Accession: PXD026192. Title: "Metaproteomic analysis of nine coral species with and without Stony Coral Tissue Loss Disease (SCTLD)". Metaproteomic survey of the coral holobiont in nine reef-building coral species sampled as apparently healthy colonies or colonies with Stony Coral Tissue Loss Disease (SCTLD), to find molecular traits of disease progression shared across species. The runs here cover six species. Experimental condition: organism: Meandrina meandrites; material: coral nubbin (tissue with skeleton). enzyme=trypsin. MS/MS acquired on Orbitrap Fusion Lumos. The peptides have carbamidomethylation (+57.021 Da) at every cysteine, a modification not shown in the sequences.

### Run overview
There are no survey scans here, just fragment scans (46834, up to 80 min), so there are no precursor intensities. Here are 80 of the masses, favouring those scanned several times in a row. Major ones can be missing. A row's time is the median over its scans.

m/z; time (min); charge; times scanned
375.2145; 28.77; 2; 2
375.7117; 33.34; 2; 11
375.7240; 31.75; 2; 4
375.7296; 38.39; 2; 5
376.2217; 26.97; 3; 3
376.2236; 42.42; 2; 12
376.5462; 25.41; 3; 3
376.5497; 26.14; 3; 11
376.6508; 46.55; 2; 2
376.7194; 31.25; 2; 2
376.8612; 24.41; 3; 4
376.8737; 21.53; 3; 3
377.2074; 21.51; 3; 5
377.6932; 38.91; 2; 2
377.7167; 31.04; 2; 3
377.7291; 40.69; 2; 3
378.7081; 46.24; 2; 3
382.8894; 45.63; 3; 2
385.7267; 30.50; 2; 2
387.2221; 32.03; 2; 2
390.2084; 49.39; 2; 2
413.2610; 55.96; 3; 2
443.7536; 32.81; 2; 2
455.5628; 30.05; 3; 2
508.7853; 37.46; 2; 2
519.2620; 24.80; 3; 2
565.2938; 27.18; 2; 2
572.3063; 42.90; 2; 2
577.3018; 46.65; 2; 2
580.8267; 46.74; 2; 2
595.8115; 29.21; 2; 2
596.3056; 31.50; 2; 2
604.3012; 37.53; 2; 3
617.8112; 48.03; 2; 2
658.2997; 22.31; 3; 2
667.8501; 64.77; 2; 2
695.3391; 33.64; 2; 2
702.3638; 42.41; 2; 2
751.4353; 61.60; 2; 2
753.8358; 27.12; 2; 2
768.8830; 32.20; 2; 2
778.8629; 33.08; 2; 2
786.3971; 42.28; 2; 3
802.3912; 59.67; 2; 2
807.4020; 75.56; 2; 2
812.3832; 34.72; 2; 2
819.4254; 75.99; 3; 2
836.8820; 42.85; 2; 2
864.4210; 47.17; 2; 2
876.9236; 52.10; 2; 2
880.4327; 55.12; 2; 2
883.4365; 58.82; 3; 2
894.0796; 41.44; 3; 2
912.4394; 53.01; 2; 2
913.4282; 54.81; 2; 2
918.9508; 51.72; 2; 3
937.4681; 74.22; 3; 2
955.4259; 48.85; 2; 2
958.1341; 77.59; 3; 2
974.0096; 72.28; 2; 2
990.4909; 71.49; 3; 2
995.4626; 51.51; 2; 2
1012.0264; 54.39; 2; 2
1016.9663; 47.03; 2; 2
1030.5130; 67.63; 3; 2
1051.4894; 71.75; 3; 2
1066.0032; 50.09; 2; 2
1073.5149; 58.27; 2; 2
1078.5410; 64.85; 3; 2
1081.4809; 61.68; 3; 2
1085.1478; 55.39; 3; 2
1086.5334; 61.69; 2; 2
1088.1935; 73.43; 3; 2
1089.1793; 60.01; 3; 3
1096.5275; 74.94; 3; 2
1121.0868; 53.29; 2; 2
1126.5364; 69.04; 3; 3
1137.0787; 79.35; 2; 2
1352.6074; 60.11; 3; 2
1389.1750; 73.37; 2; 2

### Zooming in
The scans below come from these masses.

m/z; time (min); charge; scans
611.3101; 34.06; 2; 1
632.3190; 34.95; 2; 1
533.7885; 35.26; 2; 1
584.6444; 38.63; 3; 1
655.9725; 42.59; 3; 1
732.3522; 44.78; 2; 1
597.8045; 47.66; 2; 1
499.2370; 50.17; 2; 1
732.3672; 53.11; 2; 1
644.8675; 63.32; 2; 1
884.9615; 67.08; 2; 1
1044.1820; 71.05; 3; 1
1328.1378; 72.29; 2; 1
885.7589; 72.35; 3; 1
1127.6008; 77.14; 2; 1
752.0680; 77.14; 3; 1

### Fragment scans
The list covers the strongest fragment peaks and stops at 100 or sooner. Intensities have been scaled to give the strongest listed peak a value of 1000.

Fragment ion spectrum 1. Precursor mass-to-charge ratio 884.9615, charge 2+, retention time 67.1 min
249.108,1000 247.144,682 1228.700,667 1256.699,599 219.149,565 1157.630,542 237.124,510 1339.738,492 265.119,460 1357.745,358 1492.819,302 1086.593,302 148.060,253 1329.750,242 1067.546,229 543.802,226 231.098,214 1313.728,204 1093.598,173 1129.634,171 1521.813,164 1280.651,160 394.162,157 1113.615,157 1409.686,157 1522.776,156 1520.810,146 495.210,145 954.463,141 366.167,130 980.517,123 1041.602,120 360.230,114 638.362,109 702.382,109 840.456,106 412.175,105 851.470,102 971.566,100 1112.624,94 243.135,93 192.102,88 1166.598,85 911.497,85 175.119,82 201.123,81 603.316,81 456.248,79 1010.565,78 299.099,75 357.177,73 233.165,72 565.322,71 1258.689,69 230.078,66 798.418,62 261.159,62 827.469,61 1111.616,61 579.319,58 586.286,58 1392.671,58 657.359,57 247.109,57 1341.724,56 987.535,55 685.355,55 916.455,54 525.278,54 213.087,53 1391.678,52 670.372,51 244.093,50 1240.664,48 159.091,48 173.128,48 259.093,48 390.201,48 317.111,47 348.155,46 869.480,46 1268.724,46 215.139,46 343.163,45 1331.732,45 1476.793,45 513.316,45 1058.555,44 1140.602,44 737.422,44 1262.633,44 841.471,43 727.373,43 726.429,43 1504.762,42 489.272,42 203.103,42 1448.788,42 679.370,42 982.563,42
Candidate sequences:
1) VFLENVIRDAVTYTE: 99%
Matched peaks: y1 148.060 | int. VT-CO 173.128 | int. VT 201.123 | int. LE-CO 215.139 | a2 219.149 | y2-H2O 231.098 | int. FL-CO 233.165 | int. TY-CO 237.124 | int. LE 243.135 | int. EN 244.093 | int. TY-H2O 247.109 | b2 247.144 | y2 249.108 | int. FL 261.159 | int. TY 265.119 | int. ENV 343.163 | int. TYT-H2O 348.155 | int. LEN 357.177 | b3 360.230 | int. TYT 366.167 | int. FLE 390.201 | y3-H2O 394.162 | y3 412.175 | int. LENV 456.248 | b4 489.272 | y4-H2O 495.210 | b9++ 543.802 | b10++ 579.319 | b5-NH3 586.286 | b5 603.316 | b12-H2O++ 670.372 | b12++ 679.370 | b6-NH3 685.355 | b6 702.382 | y8 954.463 | b8 971.566 | y9 1067.546 | b9 1086.593 | a10 1129.634 | b10-NH3 1140.602 | b10 1157.630 | y10 1166.598 | a11 1228.700 | b11 1256.699 | y11-H2O 1262.633 | y11 1280.651 | a12 1329.750 | b12-H2O 1339.738 | b12 1357.745 | y12-H2O 1391.678 | y12-NH3 1392.671 | y12 1409.686 | a13 1492.819 | y13-H2O 1504.762 | b13 1520.810 | b13 iso1 1521.813 | y13 1522.776

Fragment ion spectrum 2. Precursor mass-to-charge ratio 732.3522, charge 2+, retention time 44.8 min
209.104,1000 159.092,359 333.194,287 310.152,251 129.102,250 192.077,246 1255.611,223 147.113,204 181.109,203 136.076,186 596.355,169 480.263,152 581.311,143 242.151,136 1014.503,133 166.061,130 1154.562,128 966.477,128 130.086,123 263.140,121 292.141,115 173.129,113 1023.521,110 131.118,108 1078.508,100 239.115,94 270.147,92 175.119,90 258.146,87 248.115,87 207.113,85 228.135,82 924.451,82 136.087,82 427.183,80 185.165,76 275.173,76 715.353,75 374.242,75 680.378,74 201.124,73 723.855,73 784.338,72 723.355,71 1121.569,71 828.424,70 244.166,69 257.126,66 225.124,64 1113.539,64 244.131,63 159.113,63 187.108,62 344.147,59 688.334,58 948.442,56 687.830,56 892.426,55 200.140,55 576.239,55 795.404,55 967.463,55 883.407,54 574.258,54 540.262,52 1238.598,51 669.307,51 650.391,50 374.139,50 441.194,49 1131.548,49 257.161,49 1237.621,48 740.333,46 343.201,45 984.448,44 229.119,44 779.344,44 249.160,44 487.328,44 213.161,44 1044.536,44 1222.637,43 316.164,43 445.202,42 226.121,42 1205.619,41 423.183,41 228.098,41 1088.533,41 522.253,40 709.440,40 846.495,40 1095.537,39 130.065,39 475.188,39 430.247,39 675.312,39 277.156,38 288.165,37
Candidate sequences:
1) AHTMVEDVTFWK: 99%
Matched peaks: y1-H2O 129.102 | y1-NH3 130.086 | y1 147.113 | imm W 159.092 | int. VT-CO 173.129 | a2 181.109 | int. VT 201.124 | b2 209.104 | int. VE 229.119 | int. HT 239.115 | b3-H2O 292.141 | b3 310.152 | y2-NH3 316.164 | y2 333.194 | int. VED 344.147 | b4-H2O 423.183 | b4 441.194 | int. MVED 475.188 | y3 480.263 | b5-H2O 522.253 | b5 540.262 | y4 581.311 | b6 669.307 | y5 680.378 | y11-H2O++ 687.830 | y11-H2O++ iso1 688.334 | precursor-H2O++ 723.355 | precursor-H2O++ iso1 723.855 | b7 784.338 | y6 795.404 | b8 883.407 | y7 924.451 | b9 984.448 | y8 1023.521 | y9 1154.562 | y10 1255.611

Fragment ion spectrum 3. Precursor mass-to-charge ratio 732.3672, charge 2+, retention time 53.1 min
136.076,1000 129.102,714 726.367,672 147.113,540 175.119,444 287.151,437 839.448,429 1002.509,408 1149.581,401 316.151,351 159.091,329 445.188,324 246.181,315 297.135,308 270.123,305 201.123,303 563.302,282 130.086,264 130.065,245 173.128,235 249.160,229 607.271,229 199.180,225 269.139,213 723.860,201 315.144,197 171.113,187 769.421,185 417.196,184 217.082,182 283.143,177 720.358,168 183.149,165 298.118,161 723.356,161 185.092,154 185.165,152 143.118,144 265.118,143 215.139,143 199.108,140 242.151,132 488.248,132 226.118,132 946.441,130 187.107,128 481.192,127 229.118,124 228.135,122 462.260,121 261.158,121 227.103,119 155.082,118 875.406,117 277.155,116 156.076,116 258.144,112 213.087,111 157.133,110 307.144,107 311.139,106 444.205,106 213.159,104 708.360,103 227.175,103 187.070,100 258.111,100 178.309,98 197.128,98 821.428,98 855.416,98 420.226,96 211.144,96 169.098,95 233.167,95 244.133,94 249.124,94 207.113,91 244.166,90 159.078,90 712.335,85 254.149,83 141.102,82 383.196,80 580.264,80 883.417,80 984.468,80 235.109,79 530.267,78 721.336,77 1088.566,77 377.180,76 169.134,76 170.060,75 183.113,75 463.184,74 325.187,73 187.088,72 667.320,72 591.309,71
Candidate sequences:
1) QWFYIYTSEVK: 99%
Matched peaks: y1-H2O 129.102 | y1-NH3 130.086 | imm Y 136.076 | y1 147.113 | imm W 159.091 | int. EV-CO 201.123 | int. SE 217.082 | int. EV 229.118 | y2 246.181 | int. YI-CO 249.160 | int. YT 265.118 | int. YI 277.155 | int. FY-CO 283.143 | a2 287.151 | b2-H2O 297.135 | b2-NH3 298.118 | int. FY 311.139 | b2 315.144 | int. SEV 316.151 | int. TSEV 417.196 | y7++ 420.226 | b3-H2O 444.205 | b3-NH3 445.188 | y4 462.260 | int. YTSE 481.192 | y5 563.302 | b4-H2O 607.271 | y6-H2O 708.360 | b5-H2O 720.358 | b5-NH3 721.336 | precursor-H2O++ 723.356 | precursor-H2O++ iso1 723.860 | y6 726.367 | y7-H2O 821.428 | y7 839.448 | b6-H2O 883.417 | b7-H2O 984.468 | y8 1002.509 | y9 1149.581

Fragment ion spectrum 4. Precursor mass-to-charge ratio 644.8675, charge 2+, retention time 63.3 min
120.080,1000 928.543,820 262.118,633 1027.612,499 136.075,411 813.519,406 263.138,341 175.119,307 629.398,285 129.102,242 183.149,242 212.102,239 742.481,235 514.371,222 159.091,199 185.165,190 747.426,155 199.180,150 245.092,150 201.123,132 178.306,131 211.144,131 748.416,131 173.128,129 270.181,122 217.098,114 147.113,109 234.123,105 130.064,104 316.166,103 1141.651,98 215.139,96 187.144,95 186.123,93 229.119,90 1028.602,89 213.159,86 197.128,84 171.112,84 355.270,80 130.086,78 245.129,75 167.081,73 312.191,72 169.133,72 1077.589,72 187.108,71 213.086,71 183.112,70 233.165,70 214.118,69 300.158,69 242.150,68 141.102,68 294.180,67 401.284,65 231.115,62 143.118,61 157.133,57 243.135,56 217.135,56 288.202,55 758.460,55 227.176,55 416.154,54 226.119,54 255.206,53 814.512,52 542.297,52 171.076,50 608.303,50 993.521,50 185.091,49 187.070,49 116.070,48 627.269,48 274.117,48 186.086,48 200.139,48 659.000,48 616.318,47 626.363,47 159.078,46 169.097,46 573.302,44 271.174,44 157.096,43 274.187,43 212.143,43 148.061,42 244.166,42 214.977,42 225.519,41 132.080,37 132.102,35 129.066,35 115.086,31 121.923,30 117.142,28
Candidate sequences:
1) FNVDAIDILIR: 99%
Matched peaks: imm F 120.080 | int. DA-CO 159.078 | y1 175.119 | int. NV-CO 186.123 | int. DA 187.070 | int. IL-CO 199.180 | int. ID-CO 201.123 | int. NV 214.118 | int. IL 227.176 | int. ID 229.119 | a2 234.123 | b2-NH3 245.092 | b2 262.118 | y2-NH3 271.174 | y2 288.202 | y3 401.284 | y4 514.371 | y5 629.398 | y6 742.481 | y7 813.519 | y8 928.543 | y9 1027.612 | y10 1141.651

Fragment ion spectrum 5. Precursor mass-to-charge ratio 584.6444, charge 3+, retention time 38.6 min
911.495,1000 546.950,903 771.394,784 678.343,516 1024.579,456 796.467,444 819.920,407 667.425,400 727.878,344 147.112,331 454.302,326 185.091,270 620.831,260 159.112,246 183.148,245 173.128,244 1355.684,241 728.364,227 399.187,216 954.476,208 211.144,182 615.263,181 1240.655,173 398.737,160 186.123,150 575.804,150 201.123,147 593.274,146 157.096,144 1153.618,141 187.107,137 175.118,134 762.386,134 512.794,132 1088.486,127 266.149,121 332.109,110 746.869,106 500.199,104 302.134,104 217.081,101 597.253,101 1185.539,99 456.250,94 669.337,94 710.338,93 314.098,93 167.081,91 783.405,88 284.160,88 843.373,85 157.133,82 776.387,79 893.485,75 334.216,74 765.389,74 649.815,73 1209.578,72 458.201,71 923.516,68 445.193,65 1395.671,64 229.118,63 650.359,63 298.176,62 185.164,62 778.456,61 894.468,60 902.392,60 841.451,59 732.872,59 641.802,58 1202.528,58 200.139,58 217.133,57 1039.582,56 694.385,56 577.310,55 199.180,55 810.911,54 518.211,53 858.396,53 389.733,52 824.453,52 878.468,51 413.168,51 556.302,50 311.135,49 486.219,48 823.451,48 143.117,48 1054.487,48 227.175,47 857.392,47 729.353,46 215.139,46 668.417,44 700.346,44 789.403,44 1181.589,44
Candidate sequences: not identified

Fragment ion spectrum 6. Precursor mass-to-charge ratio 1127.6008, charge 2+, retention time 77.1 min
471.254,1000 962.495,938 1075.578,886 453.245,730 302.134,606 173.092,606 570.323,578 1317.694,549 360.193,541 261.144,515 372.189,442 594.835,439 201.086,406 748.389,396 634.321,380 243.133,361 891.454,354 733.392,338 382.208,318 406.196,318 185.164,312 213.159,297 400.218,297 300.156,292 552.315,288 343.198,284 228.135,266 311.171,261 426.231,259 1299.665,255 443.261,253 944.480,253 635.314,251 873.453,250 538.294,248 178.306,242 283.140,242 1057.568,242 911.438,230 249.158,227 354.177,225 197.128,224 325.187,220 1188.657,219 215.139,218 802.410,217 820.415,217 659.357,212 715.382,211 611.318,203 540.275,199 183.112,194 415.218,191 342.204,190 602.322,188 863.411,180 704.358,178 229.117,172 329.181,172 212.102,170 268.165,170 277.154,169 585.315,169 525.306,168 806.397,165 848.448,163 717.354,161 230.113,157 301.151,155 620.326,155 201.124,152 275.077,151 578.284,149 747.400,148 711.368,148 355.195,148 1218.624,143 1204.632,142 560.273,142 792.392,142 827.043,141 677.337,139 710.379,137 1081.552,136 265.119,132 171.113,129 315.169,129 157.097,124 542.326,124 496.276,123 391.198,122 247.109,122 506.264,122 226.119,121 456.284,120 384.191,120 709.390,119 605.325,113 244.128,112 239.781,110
Candidate sequences:
1) VGATAAVYSAAILEYLTAEVLE: 99%
Matched peaks: b2 157.097 | int. GAT-H2O 212.102 | int. ATA-H2O 226.119 | b3 228.135 | int. GAT 230.113 | y2-H2O 243.133 | int. ATA 244.128 | y2 261.144 | int. AEV 300.156 | int. GATA 301.151 | int. TAE 302.134 | b4-H2O 311.171 | b4 329.181 | y3-H2O 342.204 | int. TAAV 343.198 | b5-H2O 382.208 | b5 400.218 | int. LEY 406.196 | int. LTAE 415.218 | a6 443.261 | b6-H2O 453.245 | b6 471.254 | a7 542.326 | b7-H2O 552.315 | b7 570.323 | b8-H2O 715.382 | b8 733.392 | b9-H2O 802.410 | b9 820.415 | b10-H2O 873.453 | b10 891.454 | b11-H2O 944.480 | b11 962.495 | b12-H2O 1057.568 | b12 1075.578 | b13 1188.657 | b14 1317.694

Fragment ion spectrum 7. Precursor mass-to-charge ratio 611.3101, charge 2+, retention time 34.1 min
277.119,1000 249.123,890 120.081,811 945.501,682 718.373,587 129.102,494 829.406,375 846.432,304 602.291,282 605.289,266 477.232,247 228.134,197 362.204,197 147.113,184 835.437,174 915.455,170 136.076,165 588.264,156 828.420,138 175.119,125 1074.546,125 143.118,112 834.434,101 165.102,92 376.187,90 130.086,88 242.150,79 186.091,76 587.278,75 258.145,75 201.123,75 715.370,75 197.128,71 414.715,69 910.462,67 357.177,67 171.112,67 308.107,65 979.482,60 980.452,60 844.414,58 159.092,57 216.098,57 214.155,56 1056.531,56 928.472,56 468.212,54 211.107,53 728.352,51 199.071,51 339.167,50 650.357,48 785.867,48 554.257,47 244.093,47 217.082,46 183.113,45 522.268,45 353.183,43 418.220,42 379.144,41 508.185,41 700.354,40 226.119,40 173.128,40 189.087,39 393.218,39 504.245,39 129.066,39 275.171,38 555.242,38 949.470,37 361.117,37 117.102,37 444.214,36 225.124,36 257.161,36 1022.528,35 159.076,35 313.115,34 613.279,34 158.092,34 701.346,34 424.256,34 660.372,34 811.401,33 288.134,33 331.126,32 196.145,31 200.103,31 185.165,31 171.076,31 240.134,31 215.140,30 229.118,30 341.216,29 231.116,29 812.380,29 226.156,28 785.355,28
Candidate sequences:
1) EFINTLQDNK: 80%
2) FEINTLQDNK: 15%
The peaks leave doubt about the order of one residue pair.
Matched peaks, taking the likeliest candidate: imm F 120.081 | y1-H2O 129.102 | y1-NH3 130.086 | y1 147.113 | int. TL-H2O 197.128 | int. LQ-CO 214.155 | int. TL 215.140 | int. NT 216.098 | int. IN 228.134 | int. LQ 242.150 | int. QD 244.093 | a2 249.123 | b2 277.119 | int. LQD 357.177 | a3 362.204 | y3 376.187 | b4 504.245 | b5-H2O 587.278 | b5-NH3 588.264 | b5 605.289 | b6-H2O 700.354 | b6-NH3 701.346 | b6 718.373 | b7-H2O 828.420 | b7-NH3 829.406 | b7 846.432 | y8-NH3 928.472 | y8 945.501 | y9-H2O 1074.546

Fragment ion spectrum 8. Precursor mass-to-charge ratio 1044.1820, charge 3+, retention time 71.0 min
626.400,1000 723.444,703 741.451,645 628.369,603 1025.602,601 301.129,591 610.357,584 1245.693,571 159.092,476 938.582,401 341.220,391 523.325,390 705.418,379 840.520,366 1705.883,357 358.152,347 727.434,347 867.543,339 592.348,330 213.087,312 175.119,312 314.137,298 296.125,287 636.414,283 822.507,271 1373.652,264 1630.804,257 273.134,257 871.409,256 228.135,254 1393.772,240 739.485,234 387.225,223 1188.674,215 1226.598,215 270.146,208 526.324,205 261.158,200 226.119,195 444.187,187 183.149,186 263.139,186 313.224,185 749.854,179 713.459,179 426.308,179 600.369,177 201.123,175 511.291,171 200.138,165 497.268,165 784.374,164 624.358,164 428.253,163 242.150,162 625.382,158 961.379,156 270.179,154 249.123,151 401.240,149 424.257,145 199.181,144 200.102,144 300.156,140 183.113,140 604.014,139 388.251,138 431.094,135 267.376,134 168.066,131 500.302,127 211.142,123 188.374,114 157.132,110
Candidate sequences:
1) EFGKVCQ[Deamidated]EFWLPDTFGYSAQLPQIIR: 65%
2) EFGKVCQEFWLPDTFGYSAQLPQIIR selected as M+1: 25%
A deamidated peptide is hard to tell from a heavier isotope of the unmodified one.
Matched peaks, taking the likeliest candidate: imm W 159.092 | y1 175.119 | a2 249.123 | int. PDT-H2O 296.125 | int. PDT 314.137 | y5 626.400 | y6 739.485 | y7 867.543 | y8 938.582 | y9 1025.602 | y10 1188.674 | y11 1245.693 | y15 1705.883

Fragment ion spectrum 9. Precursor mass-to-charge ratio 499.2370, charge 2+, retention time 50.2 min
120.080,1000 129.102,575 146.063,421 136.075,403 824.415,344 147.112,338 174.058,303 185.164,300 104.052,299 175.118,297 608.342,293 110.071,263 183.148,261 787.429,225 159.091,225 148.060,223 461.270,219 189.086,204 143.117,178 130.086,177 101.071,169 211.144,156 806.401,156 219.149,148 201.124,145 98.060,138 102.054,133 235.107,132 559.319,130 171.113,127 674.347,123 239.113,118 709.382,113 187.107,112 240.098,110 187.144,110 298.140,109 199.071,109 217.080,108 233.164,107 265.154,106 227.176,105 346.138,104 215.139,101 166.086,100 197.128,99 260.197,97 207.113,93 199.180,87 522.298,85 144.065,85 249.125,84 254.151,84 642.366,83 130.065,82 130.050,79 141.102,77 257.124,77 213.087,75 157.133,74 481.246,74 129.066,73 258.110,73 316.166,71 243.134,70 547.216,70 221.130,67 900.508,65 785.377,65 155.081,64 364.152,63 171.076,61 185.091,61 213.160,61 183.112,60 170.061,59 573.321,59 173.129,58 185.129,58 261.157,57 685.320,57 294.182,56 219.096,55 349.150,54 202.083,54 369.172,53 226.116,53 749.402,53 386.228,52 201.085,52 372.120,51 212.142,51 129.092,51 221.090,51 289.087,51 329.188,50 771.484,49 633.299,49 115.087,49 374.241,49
Candidate sequences:
1) [Acetyl]-MDTFSNIK: 99%
Matched peaks: imm M 104.052 | imm F 120.080 | y1-H2O 129.102 | y1-NH3 130.086 | a1 146.063 | y1 147.112 | b1 174.058 | y2 260.197 | b2 289.087 | int. DTF-H2O 346.138 | int. FSN 349.150 | int. DTF 364.152 | b3-H2O 372.120 | y3 374.241 | y4 461.270 | y5 608.342 | y6 709.382 | y7-H2O 806.401 | y7 824.415

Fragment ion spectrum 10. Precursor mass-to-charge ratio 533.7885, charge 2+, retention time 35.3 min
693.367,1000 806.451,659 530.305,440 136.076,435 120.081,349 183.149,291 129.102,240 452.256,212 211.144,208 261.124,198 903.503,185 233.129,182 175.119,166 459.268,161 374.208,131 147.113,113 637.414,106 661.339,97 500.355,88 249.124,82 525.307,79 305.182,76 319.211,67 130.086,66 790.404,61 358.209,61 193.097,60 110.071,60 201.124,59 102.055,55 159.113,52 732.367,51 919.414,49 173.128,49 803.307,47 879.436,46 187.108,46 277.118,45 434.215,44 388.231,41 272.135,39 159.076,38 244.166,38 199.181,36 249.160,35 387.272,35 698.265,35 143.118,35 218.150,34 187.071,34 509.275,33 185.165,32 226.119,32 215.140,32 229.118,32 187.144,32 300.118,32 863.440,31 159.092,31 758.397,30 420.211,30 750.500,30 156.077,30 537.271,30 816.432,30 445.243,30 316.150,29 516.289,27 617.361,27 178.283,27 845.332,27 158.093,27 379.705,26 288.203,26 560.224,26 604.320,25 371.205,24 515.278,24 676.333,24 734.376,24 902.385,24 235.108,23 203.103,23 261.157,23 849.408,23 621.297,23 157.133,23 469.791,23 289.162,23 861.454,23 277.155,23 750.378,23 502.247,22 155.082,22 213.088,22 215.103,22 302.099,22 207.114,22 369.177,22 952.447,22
Candidate sequences:
1) YPLYAAVNR: 99%
Matched peaks: imm Y 136.076 | y1-NH3 158.093 | y1 175.119 | int. PL-CO 183.149 | int. YA-CO 207.114 | int. PL 211.144 | a2 233.129 | int. YA 235.108 | int. LY-CO 249.160 | b2 261.124 | y2-NH3 272.135 | int. LY 277.155 | y2 289.162 | y3-NH3 371.205 | b3 374.208 | y3 388.231 | int. PLYA 445.243 | y8++ 452.256 | y4 459.268 | a4 509.275 | y5 530.305 | b4 537.271 | b6-H2O 661.339 | y6 693.367 | y7 806.451 | y8 903.503

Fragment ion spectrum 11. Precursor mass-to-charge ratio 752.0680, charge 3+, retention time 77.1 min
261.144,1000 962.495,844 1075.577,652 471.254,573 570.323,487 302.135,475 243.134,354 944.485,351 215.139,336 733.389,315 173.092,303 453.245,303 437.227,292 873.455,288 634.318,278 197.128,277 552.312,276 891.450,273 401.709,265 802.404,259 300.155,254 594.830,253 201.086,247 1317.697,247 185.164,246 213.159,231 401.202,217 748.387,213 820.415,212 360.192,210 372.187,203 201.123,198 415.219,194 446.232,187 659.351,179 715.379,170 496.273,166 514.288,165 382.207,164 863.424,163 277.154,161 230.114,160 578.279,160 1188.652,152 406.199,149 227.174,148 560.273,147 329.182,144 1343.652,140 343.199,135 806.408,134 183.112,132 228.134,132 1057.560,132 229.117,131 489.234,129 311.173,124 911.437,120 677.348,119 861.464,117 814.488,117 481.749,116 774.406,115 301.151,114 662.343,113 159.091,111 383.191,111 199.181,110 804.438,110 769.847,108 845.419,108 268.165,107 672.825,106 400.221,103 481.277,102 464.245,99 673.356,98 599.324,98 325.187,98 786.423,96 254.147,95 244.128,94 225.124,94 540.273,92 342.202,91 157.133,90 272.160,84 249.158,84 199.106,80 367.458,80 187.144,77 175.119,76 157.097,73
Same neutral mass as scan 6, in a different charge state and at about the same time. Shared peaks include scan 6's b8, b9, b10, b11, b12, b13, b14 and y2.
Candidate sequences:
1) VGATAAVYSAAILEYLTAEVLE: 99%
Matched peaks: b2 157.097 | int. AT 173.092 | int. VL-CO 185.164 | int. LT-CO 187.144 | int. LT-H2O 197.128 | int. IL-CO 199.181 | int. AE 201.086 | int. EV-CO 201.123 | int. VL 213.159 | int. LT 215.139 | int. IL 227.174 | b3 228.134 | int. EV 229.117 | int. GAT 230.114 | y2-H2O 243.134 | int. ATA 244.128 | int. YL-CO 249.158 | y2 261.144 | int. YL 277.154 | int. AEV 300.155 | int. GATA 301.151 | int. TAE 302.135 | b4-H2O 311.173 | b4 329.182 | y3-H2O 342.202 | int. TAAV 343.199 | b5-H2O 382.207 | b5 400.221 | int. TAEV 401.202 | int. LEY 406.199 | int. LTAE 415.219 | b6-H2O 453.245 | b6 471.254 | b7-H2O 552.312 | b7 570.323 | b8-H2O 715.379 | b8 733.389 | b9-H2O 802.404 | b9 820.415 | b10-H2O 873.455 | b10 891.450 | b11-H2O 944.485 | b11 962.495 | b12-H2O 1057.560 | b12 1075.577 | b13 1188.652 | b14 1317.697

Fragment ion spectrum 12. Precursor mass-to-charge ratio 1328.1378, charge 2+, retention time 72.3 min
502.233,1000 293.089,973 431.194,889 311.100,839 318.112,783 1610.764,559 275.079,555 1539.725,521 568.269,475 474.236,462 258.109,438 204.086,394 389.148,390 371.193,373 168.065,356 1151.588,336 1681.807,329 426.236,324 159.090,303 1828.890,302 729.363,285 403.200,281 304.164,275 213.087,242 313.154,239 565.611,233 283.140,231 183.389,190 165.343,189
Candidate sequences:
1) ADMIAIPDFAAGAMENWGLITYRE: 90%
Matched peaks: imm W 159.090 | int. PD 213.087 | y2 304.164 | b3 318.112 | int. GAME 389.148 | a4 403.200 | b4 431.194 | a5 474.236 | b5 502.233 | y4 568.269 | y9 1151.588 | y13 1539.725 | y14 1610.764 | y15 1681.807 | y16 1828.890

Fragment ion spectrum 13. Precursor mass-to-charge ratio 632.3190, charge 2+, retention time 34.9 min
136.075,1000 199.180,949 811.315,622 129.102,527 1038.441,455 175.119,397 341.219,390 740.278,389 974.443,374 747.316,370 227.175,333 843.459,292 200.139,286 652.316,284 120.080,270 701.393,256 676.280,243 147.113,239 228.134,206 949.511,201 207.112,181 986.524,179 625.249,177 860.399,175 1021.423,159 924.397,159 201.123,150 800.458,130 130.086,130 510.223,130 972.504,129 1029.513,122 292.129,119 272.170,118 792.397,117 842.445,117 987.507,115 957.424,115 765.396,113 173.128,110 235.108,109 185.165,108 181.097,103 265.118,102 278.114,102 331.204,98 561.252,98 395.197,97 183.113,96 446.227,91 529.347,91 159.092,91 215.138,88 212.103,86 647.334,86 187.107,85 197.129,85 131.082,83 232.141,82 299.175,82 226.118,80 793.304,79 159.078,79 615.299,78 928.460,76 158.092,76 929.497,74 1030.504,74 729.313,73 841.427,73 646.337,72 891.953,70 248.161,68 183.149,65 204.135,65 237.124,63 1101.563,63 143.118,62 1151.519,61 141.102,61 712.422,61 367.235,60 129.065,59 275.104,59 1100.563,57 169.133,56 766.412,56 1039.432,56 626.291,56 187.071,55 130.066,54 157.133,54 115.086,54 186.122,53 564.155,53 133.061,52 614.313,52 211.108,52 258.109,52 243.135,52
Candidate sequences:
1) YNGEVGDVVVGR: 99%
Matched peaks: imm Y 136.075 | y1-NH3 158.092 | y1 175.119 | y2 232.141 | b2 278.114 | y3 331.204 | y5 529.347 | y7 701.393 | y8 800.458 | y9 929.497 | y10 986.524 | y11 1100.563 | y11 iso1 1101.563

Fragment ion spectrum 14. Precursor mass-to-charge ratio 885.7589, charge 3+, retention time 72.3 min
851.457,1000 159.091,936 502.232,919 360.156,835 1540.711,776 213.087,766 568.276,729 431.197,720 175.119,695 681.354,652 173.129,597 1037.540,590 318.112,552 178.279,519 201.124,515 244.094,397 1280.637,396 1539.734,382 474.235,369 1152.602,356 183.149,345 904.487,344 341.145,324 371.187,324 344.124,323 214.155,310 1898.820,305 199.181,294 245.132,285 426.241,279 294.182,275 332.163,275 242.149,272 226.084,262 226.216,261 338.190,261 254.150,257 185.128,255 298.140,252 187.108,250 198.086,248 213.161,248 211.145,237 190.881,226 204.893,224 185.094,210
Same neutral mass as scan 12, at another charge and at about the same time. Recurring here: scan 12's b3, b4, b5, y4 and y13.
Candidate sequences:
1) ADMIAIPDFAAGAMENWGLITYRE: 90%
Matched peaks: imm W 159.091 | b3 318.112 | int. DMI 360.156 | y7++ 426.241 | b4 431.197 | a5 474.235 | b5 502.232 | y4 568.276 | y5 681.354 | y7 851.457 | y8 1037.540 | y10 1280.637 | y13 1539.734

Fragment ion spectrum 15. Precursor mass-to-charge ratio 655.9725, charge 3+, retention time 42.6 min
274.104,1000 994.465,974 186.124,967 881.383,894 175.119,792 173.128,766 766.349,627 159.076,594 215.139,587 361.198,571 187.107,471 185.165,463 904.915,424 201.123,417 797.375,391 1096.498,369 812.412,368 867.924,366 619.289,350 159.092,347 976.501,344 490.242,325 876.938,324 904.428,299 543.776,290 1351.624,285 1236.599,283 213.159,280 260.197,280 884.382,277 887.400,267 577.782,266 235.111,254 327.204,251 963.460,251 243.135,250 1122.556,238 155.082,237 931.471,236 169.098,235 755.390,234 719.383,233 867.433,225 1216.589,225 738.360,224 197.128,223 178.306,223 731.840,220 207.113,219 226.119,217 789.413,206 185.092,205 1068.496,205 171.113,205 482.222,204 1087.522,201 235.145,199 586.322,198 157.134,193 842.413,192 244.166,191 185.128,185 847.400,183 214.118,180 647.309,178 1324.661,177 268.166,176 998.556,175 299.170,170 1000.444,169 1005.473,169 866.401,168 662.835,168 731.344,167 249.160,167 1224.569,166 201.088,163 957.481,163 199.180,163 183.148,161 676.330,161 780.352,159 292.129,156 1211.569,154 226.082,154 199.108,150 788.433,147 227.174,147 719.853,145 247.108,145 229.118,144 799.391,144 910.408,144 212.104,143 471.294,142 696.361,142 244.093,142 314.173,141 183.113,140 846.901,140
Candidate sequences:
1) SADVNQDNKLDFEEWR: 99%
Matched peaks: b2 159.076 | imm W 159.092 | y1 175.119 | b3 274.104 | y2 361.198 | y3 490.242 | y4 619.289 | y11-H2O++ 731.344 | y11-NH3++ 731.840 | y5 766.349 | y12++ 797.375 | y13++ 846.901 | y13++ iso1 847.400 | y6 881.383 | b15-H2O++ 887.400 | y14++ 904.428 | y7 994.465 | b10-NH3 1068.496 | y8 1122.556 | y9 1236.599 | y10 1351.624

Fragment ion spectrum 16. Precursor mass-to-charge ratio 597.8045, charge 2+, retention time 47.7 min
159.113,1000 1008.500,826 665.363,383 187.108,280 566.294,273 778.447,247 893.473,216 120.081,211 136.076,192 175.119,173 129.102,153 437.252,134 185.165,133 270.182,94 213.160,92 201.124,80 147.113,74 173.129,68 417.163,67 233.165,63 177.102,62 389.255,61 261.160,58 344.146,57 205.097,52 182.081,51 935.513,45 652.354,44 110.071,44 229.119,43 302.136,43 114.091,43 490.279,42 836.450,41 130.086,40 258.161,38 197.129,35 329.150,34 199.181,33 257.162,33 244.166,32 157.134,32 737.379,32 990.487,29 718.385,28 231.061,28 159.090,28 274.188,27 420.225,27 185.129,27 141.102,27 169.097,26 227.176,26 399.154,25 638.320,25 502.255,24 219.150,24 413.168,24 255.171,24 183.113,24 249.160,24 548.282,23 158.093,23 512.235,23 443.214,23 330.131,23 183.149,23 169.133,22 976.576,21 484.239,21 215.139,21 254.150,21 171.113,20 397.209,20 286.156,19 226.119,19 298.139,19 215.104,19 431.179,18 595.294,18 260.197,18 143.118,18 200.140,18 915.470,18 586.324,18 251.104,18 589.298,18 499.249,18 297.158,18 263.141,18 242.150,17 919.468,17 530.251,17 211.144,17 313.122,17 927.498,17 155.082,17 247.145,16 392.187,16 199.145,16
Candidate sequences:
1) SVDDLVEYVR: 99%
Matched peaks: imm Y 136.076 | y1-NH3 158.093 | a2 159.113 | b2-H2O 169.097 | y1 175.119 | int. LV-CO 185.165 | b2 187.108 | int. DL-CO 201.124 | int. LV 213.160 | int. VD 215.104 | int. DL 229.119 | int. DD 231.061 | y2-NH3 257.162 | int. YV 263.141 | y2 274.188 | b3 302.136 | int. VDD 330.131 | int. DDL 344.146 | b4-H2O 399.154 | b4 417.163 | y3-NH3 420.225 | y3 437.252 | int. VDDL 443.214 | a5 502.255 | b5-H2O 512.235 | b5 530.251 | y4-H2O 548.282 | y4 566.294 | y5 665.363 | y6 778.447 | y7 893.473 | y8-H2O 990.487 | y8 1008.500

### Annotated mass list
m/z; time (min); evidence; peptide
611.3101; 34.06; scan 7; EFINTLQDNK (uncertain)
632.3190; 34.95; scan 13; YNGEVGDVVVGR
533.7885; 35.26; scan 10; YPLYAAVNR
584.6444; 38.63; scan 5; unassigned
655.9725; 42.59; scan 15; SADVNQDNKLDFEEWR
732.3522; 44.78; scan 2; AHTMVEDVTFWK
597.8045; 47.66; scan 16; SVDDLVEYVR
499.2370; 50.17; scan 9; [Acetyl]-MDTFSNIK
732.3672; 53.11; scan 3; QWFYIYTSEVK
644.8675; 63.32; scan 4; FNVDAIDILIR
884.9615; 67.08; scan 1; VFLENVIRDAVTYTE
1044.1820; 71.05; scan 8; EFGKVCQ[Deamidated]EFWLPDTFGYSAQLPQIIR (uncertain)
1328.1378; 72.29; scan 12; ADMIAIPDFAAGAMENWGLITYRE
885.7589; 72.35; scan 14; ADMIAIPDFAAGAMENWGLITYRE
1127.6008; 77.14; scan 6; VGATAAVYSAAILEYLTAEVLE
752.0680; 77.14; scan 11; VGATAAVYSAAILEYLTAEVLE